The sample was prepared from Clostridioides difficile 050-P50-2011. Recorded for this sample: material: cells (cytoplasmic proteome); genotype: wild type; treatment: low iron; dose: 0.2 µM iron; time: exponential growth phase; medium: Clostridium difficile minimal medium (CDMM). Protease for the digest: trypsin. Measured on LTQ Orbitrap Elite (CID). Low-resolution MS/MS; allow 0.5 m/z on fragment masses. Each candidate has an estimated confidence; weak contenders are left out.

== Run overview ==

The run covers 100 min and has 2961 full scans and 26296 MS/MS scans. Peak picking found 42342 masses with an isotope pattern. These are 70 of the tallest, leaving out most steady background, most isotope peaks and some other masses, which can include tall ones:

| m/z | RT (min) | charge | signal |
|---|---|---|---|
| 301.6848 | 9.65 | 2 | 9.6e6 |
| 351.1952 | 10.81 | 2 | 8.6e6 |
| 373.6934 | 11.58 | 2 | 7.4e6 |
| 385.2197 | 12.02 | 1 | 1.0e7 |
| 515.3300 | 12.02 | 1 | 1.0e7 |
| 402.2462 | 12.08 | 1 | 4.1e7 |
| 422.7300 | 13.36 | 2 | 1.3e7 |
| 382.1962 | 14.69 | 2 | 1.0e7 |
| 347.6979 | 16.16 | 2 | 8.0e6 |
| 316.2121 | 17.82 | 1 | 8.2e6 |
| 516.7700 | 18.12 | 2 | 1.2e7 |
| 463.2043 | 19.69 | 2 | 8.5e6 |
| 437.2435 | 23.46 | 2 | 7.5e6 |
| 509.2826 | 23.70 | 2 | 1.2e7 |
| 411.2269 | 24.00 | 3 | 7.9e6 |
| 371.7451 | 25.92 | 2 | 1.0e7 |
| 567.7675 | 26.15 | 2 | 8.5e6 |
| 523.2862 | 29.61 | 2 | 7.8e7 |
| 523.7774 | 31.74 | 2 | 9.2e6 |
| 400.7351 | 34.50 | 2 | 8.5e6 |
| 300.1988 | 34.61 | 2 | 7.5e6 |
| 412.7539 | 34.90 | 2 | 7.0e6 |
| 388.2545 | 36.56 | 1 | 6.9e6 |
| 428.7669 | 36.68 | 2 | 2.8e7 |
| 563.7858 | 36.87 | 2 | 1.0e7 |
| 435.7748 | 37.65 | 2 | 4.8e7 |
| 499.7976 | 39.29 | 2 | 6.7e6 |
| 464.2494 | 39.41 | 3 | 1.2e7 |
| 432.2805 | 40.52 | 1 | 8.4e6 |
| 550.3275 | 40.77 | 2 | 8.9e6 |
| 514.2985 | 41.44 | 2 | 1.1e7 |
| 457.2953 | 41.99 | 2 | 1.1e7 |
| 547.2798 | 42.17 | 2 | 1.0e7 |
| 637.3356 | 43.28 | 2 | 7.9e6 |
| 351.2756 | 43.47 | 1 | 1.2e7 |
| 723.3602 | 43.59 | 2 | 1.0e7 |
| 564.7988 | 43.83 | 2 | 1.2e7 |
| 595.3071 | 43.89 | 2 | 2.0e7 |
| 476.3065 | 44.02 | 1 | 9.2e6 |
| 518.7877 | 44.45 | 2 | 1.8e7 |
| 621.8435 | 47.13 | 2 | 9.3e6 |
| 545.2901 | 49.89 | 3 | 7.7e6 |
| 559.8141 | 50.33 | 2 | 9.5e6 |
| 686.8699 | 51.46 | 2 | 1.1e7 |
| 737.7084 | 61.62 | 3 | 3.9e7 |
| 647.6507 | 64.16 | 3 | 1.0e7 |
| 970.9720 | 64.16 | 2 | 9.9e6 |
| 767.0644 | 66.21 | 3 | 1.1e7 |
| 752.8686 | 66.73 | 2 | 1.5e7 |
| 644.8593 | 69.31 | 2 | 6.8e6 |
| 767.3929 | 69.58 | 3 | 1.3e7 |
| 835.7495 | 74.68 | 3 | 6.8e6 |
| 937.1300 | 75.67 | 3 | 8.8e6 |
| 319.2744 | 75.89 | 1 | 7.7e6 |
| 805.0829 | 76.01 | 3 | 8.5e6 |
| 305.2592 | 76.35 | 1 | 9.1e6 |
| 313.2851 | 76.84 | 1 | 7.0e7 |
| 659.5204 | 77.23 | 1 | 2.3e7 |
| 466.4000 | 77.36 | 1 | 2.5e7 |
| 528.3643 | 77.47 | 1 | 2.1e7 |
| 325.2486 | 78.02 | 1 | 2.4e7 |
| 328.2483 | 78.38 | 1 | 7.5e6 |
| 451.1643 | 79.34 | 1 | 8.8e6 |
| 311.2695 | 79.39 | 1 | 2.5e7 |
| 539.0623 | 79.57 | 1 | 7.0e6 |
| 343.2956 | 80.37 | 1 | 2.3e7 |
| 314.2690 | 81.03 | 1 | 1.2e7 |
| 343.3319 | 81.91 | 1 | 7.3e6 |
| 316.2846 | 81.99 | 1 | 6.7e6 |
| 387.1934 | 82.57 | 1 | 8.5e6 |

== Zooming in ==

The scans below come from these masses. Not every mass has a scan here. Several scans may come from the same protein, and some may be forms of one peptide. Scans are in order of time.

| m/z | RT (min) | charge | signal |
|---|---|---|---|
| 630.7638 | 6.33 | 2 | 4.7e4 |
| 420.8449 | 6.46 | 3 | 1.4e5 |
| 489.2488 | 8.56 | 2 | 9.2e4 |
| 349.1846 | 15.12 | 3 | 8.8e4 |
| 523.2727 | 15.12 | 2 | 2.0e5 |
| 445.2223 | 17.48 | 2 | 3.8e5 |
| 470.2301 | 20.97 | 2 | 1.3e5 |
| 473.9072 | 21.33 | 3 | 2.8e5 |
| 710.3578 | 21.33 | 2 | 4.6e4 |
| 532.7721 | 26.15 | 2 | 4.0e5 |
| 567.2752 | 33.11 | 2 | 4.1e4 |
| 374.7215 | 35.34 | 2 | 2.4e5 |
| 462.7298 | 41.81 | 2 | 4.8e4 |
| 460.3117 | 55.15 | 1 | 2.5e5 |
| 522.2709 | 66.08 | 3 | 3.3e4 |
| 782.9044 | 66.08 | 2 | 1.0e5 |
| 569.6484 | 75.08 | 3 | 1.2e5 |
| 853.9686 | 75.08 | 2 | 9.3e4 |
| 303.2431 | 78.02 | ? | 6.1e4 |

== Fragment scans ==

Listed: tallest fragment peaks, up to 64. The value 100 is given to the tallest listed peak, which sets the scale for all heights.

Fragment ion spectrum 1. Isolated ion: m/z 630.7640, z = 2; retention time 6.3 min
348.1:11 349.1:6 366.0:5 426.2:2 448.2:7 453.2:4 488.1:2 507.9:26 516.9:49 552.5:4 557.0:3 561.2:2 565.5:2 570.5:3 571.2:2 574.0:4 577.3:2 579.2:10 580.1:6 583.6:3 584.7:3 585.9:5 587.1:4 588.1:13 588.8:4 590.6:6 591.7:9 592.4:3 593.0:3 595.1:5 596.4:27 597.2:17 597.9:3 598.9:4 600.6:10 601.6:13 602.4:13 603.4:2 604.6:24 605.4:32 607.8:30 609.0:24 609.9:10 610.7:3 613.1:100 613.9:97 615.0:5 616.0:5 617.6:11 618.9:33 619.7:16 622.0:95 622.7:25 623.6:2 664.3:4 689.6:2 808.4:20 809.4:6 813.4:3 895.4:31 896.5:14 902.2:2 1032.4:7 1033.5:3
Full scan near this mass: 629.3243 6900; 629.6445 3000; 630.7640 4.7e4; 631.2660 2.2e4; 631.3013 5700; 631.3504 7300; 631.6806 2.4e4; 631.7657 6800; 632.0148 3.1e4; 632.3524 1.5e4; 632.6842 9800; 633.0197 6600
Ions assigned:
448.2 → y4
577.3 → y5
664.3 → y6
808.4 → y8
895.4 → y9
1032.4 → y10
516.9 → y10 2+
366.0 → b3
453.2 → b4
813.4 → b8
507.9 → y10-H2O 2+
348.1 → b3-H2O
579.2 → b6-H2O
622.0 → parent-H2O 2+
809.4 → y8 isotope
896.5 → y9 isotope
1033.5 → y10 isotope
Peptide matches:
- NNHSGSSEASDR - 0.99
Protein: Penicillin-binding protein 1A (BN1095_480013, A0A069A6Z7)

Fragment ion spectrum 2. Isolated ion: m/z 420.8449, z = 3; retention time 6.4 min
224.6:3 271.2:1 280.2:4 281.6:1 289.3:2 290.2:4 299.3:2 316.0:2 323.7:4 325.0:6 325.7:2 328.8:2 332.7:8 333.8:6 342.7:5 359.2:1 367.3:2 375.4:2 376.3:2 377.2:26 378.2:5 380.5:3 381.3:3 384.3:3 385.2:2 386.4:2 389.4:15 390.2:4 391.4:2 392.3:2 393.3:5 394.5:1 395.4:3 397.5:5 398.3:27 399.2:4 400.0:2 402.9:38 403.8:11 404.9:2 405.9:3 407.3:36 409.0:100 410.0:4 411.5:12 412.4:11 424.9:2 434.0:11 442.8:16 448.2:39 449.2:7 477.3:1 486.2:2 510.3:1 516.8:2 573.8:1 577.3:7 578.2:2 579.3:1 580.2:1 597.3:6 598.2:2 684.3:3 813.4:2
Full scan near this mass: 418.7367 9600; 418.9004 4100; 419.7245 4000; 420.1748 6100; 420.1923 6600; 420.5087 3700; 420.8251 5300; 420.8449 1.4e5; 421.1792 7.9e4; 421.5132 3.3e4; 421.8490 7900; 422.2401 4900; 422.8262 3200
Ions assigned:
377.2 → y3
448.2 → y4
577.3 → y5
332.7 → y6 2+
376.3 → y7 2+
597.3 → b6
684.3 → b7
342.7 → b7 2+
407.3 → b8 2+
442.8 → b9 2+
398.3 → b8-H2O 2+
434.0 → b9-H2O 2+
378.2 → y3 isotope
449.2 → y4 isotope
578.2 → y5 isotope
598.2 → b6 isotope
Peptide matches:
- NNHSGSSEASDR - 0.99
Protein: Penicillin-binding protein 1A (BN1095_480013, A0A069A6Z7)

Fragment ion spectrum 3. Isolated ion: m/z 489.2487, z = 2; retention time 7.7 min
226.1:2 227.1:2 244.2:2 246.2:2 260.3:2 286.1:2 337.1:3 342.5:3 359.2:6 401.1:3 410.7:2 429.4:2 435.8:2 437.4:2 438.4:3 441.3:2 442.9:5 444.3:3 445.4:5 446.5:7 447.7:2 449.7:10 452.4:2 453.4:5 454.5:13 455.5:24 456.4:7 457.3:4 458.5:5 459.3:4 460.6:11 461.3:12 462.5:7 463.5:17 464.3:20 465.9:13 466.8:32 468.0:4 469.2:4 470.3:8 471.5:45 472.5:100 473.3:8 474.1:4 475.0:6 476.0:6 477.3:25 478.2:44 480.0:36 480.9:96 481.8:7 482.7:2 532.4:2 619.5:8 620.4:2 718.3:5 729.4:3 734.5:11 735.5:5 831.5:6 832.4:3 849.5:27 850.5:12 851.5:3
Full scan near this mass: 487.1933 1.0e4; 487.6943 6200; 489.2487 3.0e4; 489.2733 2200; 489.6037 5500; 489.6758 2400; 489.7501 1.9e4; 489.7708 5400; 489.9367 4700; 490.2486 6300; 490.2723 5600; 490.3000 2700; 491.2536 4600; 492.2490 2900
Ions assigned:
260.3 → y2
619.5 → y6
734.5 → y7
849.5 → y8
359.2 → b3
718.3 → b7
480.0 → parent-H2O 2+
620.4 → y6 isotope
735.5 → y7 isotope
850.5 → y8 isotope
Peptide matches:
- KDDSGNTIK - 0.99
Protein: Penicillin-binding protein 1A (BN1095_480013, A0A069A6Z7)

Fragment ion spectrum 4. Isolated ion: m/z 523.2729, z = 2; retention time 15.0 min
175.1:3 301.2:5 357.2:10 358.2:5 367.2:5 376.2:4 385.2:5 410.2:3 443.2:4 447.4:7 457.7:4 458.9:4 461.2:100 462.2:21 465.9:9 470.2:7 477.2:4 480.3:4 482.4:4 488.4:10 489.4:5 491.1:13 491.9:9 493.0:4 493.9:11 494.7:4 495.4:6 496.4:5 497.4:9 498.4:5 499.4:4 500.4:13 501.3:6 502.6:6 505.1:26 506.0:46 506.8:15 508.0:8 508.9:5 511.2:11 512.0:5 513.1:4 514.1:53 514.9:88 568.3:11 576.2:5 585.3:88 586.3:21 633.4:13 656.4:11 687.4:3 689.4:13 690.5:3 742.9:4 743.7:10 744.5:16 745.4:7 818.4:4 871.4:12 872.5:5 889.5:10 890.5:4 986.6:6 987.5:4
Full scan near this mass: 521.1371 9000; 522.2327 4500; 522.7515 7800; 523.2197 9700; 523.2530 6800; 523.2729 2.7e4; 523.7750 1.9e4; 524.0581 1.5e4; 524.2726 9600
Ions assigned:
175.1 → y1
461.2 → y4
576.2 → y5
689.4 → y6
818.4 → y7
889.5 → y8
357.2 → b3
470.2 → b4
585.3 → b5
656.4 → b6
871.4 → b8
443.2 → y4-H2O
568.3 → b5-NH3
514.1 → parent-H2O 2+
462.2 → y4 isotope
586.3 → b5 isotope
690.5 → y6 isotope
890.5 → y8 isotope
Peptide matches:
- RAEIDASQR - 0.99
Protein: Stage V sporulation protein B (spoVB, A0AAX3H1H7)

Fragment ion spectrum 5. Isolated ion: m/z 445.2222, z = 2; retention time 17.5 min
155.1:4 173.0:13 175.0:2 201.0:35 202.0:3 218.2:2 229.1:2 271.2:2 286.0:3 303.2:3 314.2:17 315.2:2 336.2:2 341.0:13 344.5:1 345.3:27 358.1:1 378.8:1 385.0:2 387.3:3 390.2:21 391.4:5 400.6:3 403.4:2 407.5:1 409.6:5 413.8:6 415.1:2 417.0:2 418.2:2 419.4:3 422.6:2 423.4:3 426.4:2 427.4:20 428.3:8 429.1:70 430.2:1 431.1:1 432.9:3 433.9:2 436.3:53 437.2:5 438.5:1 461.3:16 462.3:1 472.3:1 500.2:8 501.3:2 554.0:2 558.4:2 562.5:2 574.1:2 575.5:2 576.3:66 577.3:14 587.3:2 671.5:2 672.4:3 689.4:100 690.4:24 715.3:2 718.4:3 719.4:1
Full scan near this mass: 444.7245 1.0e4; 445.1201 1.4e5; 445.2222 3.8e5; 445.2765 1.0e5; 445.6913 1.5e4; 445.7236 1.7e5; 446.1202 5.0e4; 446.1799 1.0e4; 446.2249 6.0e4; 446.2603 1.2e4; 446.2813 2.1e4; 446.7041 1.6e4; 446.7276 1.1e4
Compared with scan 4, this peptide measures about 156.10 Da lighter. The peaks in common include scan 4's y4, y5 and y6. Moved by the same mass: scan 4's b3 to 201.0 (b2 here), b4 to 314.2 (b3 here), b5 to 429.1 (b4 here), b6 to 500.2 (b5 here), b8 to 715.3 (b7 here).
Ions assigned:
303.2 → y2
390.2 → y3
461.3 → y4
576.3 → y5
689.4 → y6
345.3 → y6 2+
201.0 → b2
314.2 → b3
429.1 → b4
500.2 → b5
587.3 → b6
715.3 → b7
672.4 → y6-NH3
173.0 → a2
436.3 → parent-H2O 2+
430.2 → b4 isotope
462.3 → y4 isotope
501.3 → b5 isotope
577.3 → y5 isotope
690.4 → y6 isotope
Peptide matches:
- AEIDASQR - 0.99
Protein: Stage V sporulation protein B (spoVB, A0AAX3H1H7)

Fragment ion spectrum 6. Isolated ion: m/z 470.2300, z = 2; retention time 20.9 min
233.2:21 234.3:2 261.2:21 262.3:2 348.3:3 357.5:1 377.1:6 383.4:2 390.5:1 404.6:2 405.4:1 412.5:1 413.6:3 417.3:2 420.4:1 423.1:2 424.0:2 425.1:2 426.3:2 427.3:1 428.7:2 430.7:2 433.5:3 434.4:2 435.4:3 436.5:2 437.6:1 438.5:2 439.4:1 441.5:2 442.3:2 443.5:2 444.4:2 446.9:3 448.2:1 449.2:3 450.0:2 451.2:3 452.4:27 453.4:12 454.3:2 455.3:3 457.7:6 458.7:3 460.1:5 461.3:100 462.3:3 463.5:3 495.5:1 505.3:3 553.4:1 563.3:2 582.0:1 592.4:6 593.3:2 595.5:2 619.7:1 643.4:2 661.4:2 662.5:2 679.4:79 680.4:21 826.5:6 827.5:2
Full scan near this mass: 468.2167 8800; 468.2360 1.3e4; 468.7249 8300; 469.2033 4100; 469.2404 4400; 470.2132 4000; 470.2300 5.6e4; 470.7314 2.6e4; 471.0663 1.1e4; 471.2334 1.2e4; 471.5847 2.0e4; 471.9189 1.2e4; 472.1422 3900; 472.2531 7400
Ions assigned:
377.1 → y3
505.3 → y4
592.4 → y5
679.4 → y6
826.5 → y7
261.2 → b2
348.3 → b3
435.4 → b4
661.4 → y6-H2O
233.2 → a2
461.3 → parent-H2O 2+
593.3 → y5 isotope
680.4 → y6 isotope
827.5 → y7 isotope
Peptide matches:
- IFSSQSDR - 0.98
Protein: Tellurium resistance protein (SAMEA1402366_00076, A0AB74QY65)

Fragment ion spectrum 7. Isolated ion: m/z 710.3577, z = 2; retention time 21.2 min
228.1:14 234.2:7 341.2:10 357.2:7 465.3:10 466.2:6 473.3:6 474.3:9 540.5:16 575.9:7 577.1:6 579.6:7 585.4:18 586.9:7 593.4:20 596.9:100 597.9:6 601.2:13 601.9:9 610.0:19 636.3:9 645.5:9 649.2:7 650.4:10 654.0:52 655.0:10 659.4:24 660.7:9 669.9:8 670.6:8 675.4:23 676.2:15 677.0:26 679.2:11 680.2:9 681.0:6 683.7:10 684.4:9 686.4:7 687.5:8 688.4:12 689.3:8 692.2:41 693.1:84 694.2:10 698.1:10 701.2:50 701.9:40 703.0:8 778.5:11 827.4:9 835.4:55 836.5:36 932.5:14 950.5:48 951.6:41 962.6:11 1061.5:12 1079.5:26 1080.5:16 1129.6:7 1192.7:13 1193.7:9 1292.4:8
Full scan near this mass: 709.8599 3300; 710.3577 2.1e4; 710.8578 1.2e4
Ions assigned:
234.2 → y2
465.3 → y5
593.4 → y6
778.5 → y8
835.4 → y9
950.5 → y10
1079.5 → y11
540.5 → y11 2+
1192.7 → y12
596.9 → y12 2+
654.0 → y13 2+
228.1 → b2
341.2 → b3
585.4 → b5
827.4 → b8
1129.6 → b11
932.5 → y10-H2O
1061.5 → y11-H2O
701.2 → parent-H2O 2+
836.5 → y9 isotope
1080.5 → y11 isotope
1193.7 → y12 isotope
Peptide matches:
- INLEDGGKQSSGSK - 0.99
Protein: Penicillin-binding protein 1A (BN1095_480013, A0A069A6Z7)

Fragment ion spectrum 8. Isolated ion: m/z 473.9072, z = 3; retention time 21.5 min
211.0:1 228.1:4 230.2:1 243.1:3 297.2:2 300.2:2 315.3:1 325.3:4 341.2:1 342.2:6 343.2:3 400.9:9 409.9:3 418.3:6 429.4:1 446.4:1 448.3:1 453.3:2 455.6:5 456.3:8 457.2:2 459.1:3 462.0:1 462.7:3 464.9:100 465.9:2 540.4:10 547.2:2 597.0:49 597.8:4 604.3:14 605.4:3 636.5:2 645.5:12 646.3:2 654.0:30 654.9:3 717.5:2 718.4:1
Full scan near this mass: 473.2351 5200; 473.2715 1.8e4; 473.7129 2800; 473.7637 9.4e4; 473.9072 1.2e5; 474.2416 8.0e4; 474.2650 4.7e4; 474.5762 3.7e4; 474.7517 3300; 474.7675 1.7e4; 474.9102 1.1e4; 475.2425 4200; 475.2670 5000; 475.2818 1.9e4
Same neutral mass as scan 7, in a different charge state and at about the same time. The peaks in common include that scan's b2, y5, y11 2+, y12 2+ and y13 2+.
Ions assigned:
464.9 → y5
418.3 → y9 2+
540.4 → y11 2+
597.0 → y12 2+
654.0 → y13 2+
228.1 → b2
453.3 → b4-NH3
465.9 → y5 isotope
Peptide matches:
- INLEDGGKQSSGSK - 0.90
Protein: Penicillin-binding protein 1A (BN1095_480013, A0A069A6Z7)

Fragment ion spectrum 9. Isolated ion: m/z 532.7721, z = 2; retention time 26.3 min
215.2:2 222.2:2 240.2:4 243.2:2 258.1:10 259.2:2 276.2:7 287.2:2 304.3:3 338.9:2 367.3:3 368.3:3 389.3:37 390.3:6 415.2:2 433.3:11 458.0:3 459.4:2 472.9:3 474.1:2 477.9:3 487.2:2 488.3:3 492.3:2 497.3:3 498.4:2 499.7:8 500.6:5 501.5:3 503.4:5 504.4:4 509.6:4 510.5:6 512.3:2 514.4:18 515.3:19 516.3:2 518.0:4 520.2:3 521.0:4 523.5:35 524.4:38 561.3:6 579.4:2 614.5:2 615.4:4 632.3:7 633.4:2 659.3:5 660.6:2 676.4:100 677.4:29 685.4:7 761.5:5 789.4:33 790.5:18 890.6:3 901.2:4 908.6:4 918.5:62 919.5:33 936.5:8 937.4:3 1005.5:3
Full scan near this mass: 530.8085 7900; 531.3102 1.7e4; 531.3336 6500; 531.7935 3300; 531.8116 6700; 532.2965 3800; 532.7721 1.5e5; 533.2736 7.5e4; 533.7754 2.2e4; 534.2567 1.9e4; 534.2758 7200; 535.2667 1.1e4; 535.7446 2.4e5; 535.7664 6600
Ions assigned:
389.3 → y3
632.3 → y5
304.3 → b2
433.3 → b3
561.3 → b4
676.4 → b5
789.4 → b6
918.5 → b7
258.1 → y2-H2O
615.4 → y5-NH3
287.2 → b2-NH3
415.2 → b3-H2O
659.3 → b5-NH3
523.5 → parent-H2O 2+
390.3 → y3 isotope
633.4 → y5 isotope
677.4 → b5 isotope
790.5 → b6 isotope
919.5 → b7 isotope
Peptide matches:
- RFEQDLEK - 0.99
Protein: Teichoic acid D-alanyltransferase (patA_2, A0A6N2YQ00)

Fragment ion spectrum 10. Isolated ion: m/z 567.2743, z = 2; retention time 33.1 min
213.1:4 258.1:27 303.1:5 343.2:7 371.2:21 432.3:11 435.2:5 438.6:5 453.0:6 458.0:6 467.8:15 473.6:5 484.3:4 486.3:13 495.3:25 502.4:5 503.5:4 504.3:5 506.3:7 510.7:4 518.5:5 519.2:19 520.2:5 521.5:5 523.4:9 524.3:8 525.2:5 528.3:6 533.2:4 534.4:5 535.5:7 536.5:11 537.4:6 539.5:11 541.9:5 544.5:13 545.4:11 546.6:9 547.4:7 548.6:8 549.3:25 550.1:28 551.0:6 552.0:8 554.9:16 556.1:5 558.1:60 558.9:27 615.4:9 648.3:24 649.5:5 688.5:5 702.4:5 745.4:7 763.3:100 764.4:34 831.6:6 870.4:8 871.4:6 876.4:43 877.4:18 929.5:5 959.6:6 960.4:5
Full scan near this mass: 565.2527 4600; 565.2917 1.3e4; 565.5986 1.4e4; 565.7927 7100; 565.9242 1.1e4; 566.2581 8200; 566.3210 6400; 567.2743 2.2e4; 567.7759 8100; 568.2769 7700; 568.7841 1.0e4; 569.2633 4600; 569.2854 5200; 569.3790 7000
Ions assigned:
303.1 → y2
432.3 → y3
519.2 → y4
648.3 → y5
763.3 → y6
876.4 → y7
495.3 → y8 2+
258.1 → b3
371.2 → b4
486.3 → b5
615.4 → b6
702.4 → b7
745.4 → y6-H2O
343.2 → a4
558.1 → parent-H2O 2+
520.2 → y4 isotope
649.5 → y5 isotope
764.4 → y6 isotope
877.4 → y7 isotope
Peptide matches:
- SGLIDESEQR - 0.99
Protein: Membrane protein (ytfL, A0AAX3GZW6)

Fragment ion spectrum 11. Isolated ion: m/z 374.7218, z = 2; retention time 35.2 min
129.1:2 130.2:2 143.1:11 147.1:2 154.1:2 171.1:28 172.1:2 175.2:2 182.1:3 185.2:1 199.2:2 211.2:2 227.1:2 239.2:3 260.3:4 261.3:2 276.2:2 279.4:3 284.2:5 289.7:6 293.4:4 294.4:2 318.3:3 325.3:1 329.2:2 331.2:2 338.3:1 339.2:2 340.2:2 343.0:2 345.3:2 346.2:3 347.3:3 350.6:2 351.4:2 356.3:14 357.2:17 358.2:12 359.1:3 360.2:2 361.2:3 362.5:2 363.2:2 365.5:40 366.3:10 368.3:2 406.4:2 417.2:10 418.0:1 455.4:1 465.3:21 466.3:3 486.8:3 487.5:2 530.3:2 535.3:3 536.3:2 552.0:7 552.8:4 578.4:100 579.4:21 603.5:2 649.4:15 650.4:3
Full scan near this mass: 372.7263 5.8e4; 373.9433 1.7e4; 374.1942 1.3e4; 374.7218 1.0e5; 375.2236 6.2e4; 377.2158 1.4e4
Ions assigned:
465.3 → y4
578.4 → y5
289.7 → y5 2+
649.4 → y6
171.1 → b2
284.2 → b3
129.1 → y1-H2O
143.1 → a2
365.5 → parent-H2O 2+
466.3 → y4 isotope
579.4 → y5 isotope
650.4 → y6 isotope
Peptide matches:
- VAIGNFK - 0.98
Protein: Stage V sporulation protein B (spoVB, A0AAX3H1H7)

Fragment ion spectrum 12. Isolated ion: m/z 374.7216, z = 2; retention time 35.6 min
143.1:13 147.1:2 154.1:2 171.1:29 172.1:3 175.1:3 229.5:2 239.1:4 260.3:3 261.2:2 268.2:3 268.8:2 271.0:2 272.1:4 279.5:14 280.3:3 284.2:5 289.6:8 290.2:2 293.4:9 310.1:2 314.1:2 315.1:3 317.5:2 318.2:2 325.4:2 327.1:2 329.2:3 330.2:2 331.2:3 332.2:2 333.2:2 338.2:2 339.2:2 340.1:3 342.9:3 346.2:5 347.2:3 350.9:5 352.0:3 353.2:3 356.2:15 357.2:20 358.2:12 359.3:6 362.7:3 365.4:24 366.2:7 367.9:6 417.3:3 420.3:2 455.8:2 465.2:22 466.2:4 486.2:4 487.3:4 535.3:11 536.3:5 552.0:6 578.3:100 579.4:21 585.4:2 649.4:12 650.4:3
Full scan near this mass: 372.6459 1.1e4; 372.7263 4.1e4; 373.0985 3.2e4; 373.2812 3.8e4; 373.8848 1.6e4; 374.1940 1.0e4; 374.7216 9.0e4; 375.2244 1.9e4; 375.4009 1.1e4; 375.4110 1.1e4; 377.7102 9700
Same precursor as scan 11 and at about the same time. Recurring here: scan 11's b2, b3, y4, y5, y5 2+ and y6.
Ions assigned:
147.1 → y1
465.2 → y4
578.3 → y5
289.6 → y5 2+
649.4 → y6
171.1 → b2
284.2 → b3
143.1 → a2
466.2 → y4 isotope
579.4 → y5 isotope
650.4 → y6 isotope
Peptide matches:
- VAIGNFK - 0.90
Protein: Stage V sporulation protein B (spoVB, A0AAX3H1H7)

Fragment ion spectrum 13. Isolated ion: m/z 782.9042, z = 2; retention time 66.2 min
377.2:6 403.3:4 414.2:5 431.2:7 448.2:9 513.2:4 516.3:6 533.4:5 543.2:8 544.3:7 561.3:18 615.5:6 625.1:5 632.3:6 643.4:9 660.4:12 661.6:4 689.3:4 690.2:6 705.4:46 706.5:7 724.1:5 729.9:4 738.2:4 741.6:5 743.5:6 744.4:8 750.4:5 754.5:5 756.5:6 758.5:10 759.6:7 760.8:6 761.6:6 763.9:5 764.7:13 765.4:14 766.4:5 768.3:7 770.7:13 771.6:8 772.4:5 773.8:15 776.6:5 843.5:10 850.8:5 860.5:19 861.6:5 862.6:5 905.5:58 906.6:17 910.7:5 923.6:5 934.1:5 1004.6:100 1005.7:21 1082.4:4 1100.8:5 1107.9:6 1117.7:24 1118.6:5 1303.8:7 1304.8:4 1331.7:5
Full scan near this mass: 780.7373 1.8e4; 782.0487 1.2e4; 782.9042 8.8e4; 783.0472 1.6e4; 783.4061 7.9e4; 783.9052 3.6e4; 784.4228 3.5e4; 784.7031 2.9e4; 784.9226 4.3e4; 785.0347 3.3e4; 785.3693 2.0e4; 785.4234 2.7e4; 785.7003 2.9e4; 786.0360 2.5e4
Ions assigned:
705.4 → y6
776.6 → y7
905.5 → y8
1004.6 → y9
1117.7 → y10
377.2 → b3
448.2 → b4
561.3 → b5
660.4 → b6
860.5 → b8
1331.7 → b12
758.5 → y7-H2O
431.2 → b4-NH3
543.2 → b5-H2O
643.4 → b6-NH3
843.5 → b8-NH3
533.4 → a5
632.3 → a6
773.8 → parent-H2O 2+
706.5 → y6 isotope
861.6 → b8 isotope
906.6 → y8 isotope
1005.7 → y9 isotope
1118.6 → y10 isotope
Peptide matches:
- FNDAIVEAPNFLSK - 0.99
Protein: Tellurium resistance protein (SAMEA1402366_00076, A0AB74QY65)

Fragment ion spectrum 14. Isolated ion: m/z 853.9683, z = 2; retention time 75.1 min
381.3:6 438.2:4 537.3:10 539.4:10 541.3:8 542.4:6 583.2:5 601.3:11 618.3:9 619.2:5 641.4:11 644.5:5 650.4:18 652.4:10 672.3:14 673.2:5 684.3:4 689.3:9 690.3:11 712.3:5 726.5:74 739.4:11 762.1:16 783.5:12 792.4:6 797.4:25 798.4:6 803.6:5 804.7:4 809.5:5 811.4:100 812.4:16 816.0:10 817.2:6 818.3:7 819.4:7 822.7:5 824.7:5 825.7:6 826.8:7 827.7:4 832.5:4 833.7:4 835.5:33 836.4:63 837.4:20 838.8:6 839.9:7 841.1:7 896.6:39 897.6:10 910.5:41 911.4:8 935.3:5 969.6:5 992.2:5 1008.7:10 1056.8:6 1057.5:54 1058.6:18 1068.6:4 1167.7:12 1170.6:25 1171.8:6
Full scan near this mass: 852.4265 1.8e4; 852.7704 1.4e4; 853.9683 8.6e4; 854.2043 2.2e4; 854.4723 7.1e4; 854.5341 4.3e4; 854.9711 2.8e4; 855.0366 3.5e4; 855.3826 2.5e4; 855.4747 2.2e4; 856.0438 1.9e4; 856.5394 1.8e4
Ions assigned:
811.4 → y7
910.5 → y8
1057.5 → y9
1170.6 → y10
726.5 → y13 2+
762.1 → y14 2+
537.3 → b6
650.4 → b7
797.4 → b8
896.6 → b9
798.4 → b8 isotope
812.4 → y7 isotope
897.6 → b9 isotope
911.4 → y8 isotope
1058.6 → y9 isotope
Peptide matches:
- AIAPALLFVPAM[+15.9949]SAYR - 0.90
Protein: Stage V sporulation protein B (spoVB, A0AAX3H1H7)

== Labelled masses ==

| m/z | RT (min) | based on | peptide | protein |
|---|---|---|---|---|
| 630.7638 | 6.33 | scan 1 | NNHSGSSEASDR | Penicillin-binding protein 1A (A0A069A6Z7) |
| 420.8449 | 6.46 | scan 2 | NNHSGSSEASDR | Penicillin-binding protein 1A (A0A069A6Z7) |
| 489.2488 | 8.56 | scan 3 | KDDSGNTIK | Penicillin-binding protein 1A (A0A069A6Z7) |
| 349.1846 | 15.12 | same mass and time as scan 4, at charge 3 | RAEIDASQR | spoVB |
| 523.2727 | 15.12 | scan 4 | RAEIDASQR | spoVB |
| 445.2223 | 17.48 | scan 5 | AEIDASQR | spoVB |
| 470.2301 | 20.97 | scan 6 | IFSSQSDR | Tellurium resistance protein (A0AB74QY65) |
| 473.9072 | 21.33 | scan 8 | INLEDGGKQSSGSK | Penicillin-binding protein 1A (A0A069A6Z7) |
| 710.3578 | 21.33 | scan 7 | INLEDGGKQSSGSK | Penicillin-binding protein 1A (A0A069A6Z7) |
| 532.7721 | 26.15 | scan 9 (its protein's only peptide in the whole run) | RFEQDLEK | Teichoic acid D-alanyltransferase (A0A6N2YQ00) (rests on one peptide) |
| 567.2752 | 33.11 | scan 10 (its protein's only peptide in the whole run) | SGLIDESEQR | ytfL (rests on one peptide) |
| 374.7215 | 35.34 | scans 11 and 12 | VAIGNFK | spoVB |
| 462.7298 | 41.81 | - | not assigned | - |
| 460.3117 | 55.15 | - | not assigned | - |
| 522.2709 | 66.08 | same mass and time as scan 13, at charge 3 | FNDAIVEAPNFLSK | Tellurium resistance protein (A0AB74QY65) |
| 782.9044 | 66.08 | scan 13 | FNDAIVEAPNFLSK | Tellurium resistance protein (A0AB74QY65) |
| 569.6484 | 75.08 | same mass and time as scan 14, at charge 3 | AIAPALLFVPAM[+15.9949]SAYR | spoVB |
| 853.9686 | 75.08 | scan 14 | AIAPALLFVPAM[+15.9949]SAYR | spoVB |
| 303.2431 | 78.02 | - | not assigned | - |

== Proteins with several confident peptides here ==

- Scans 1, 2, 3, 7 and 8: 3 peptides of Penicillin-binding protein 1A (BN1095_480013, A0A069A6Z7). These scans cover residues 583-594, 721-729 and 771-784 of its 897 residues.
- Scans 4, 5, 11, 12 and 14: 4 peptides of Stage V sporulation protein B (spoVB, A0AAX3H1H7). These scans cover residues 77-83, 130-145 and 219-227 of its 537 residues.
- Scans 6 and 13: 2 peptides of Tellurium resistance protein (SAMEA1402366_00076, A0AB74QY65). These scans cover residues 10-17 and 292-305 of its 520 residues.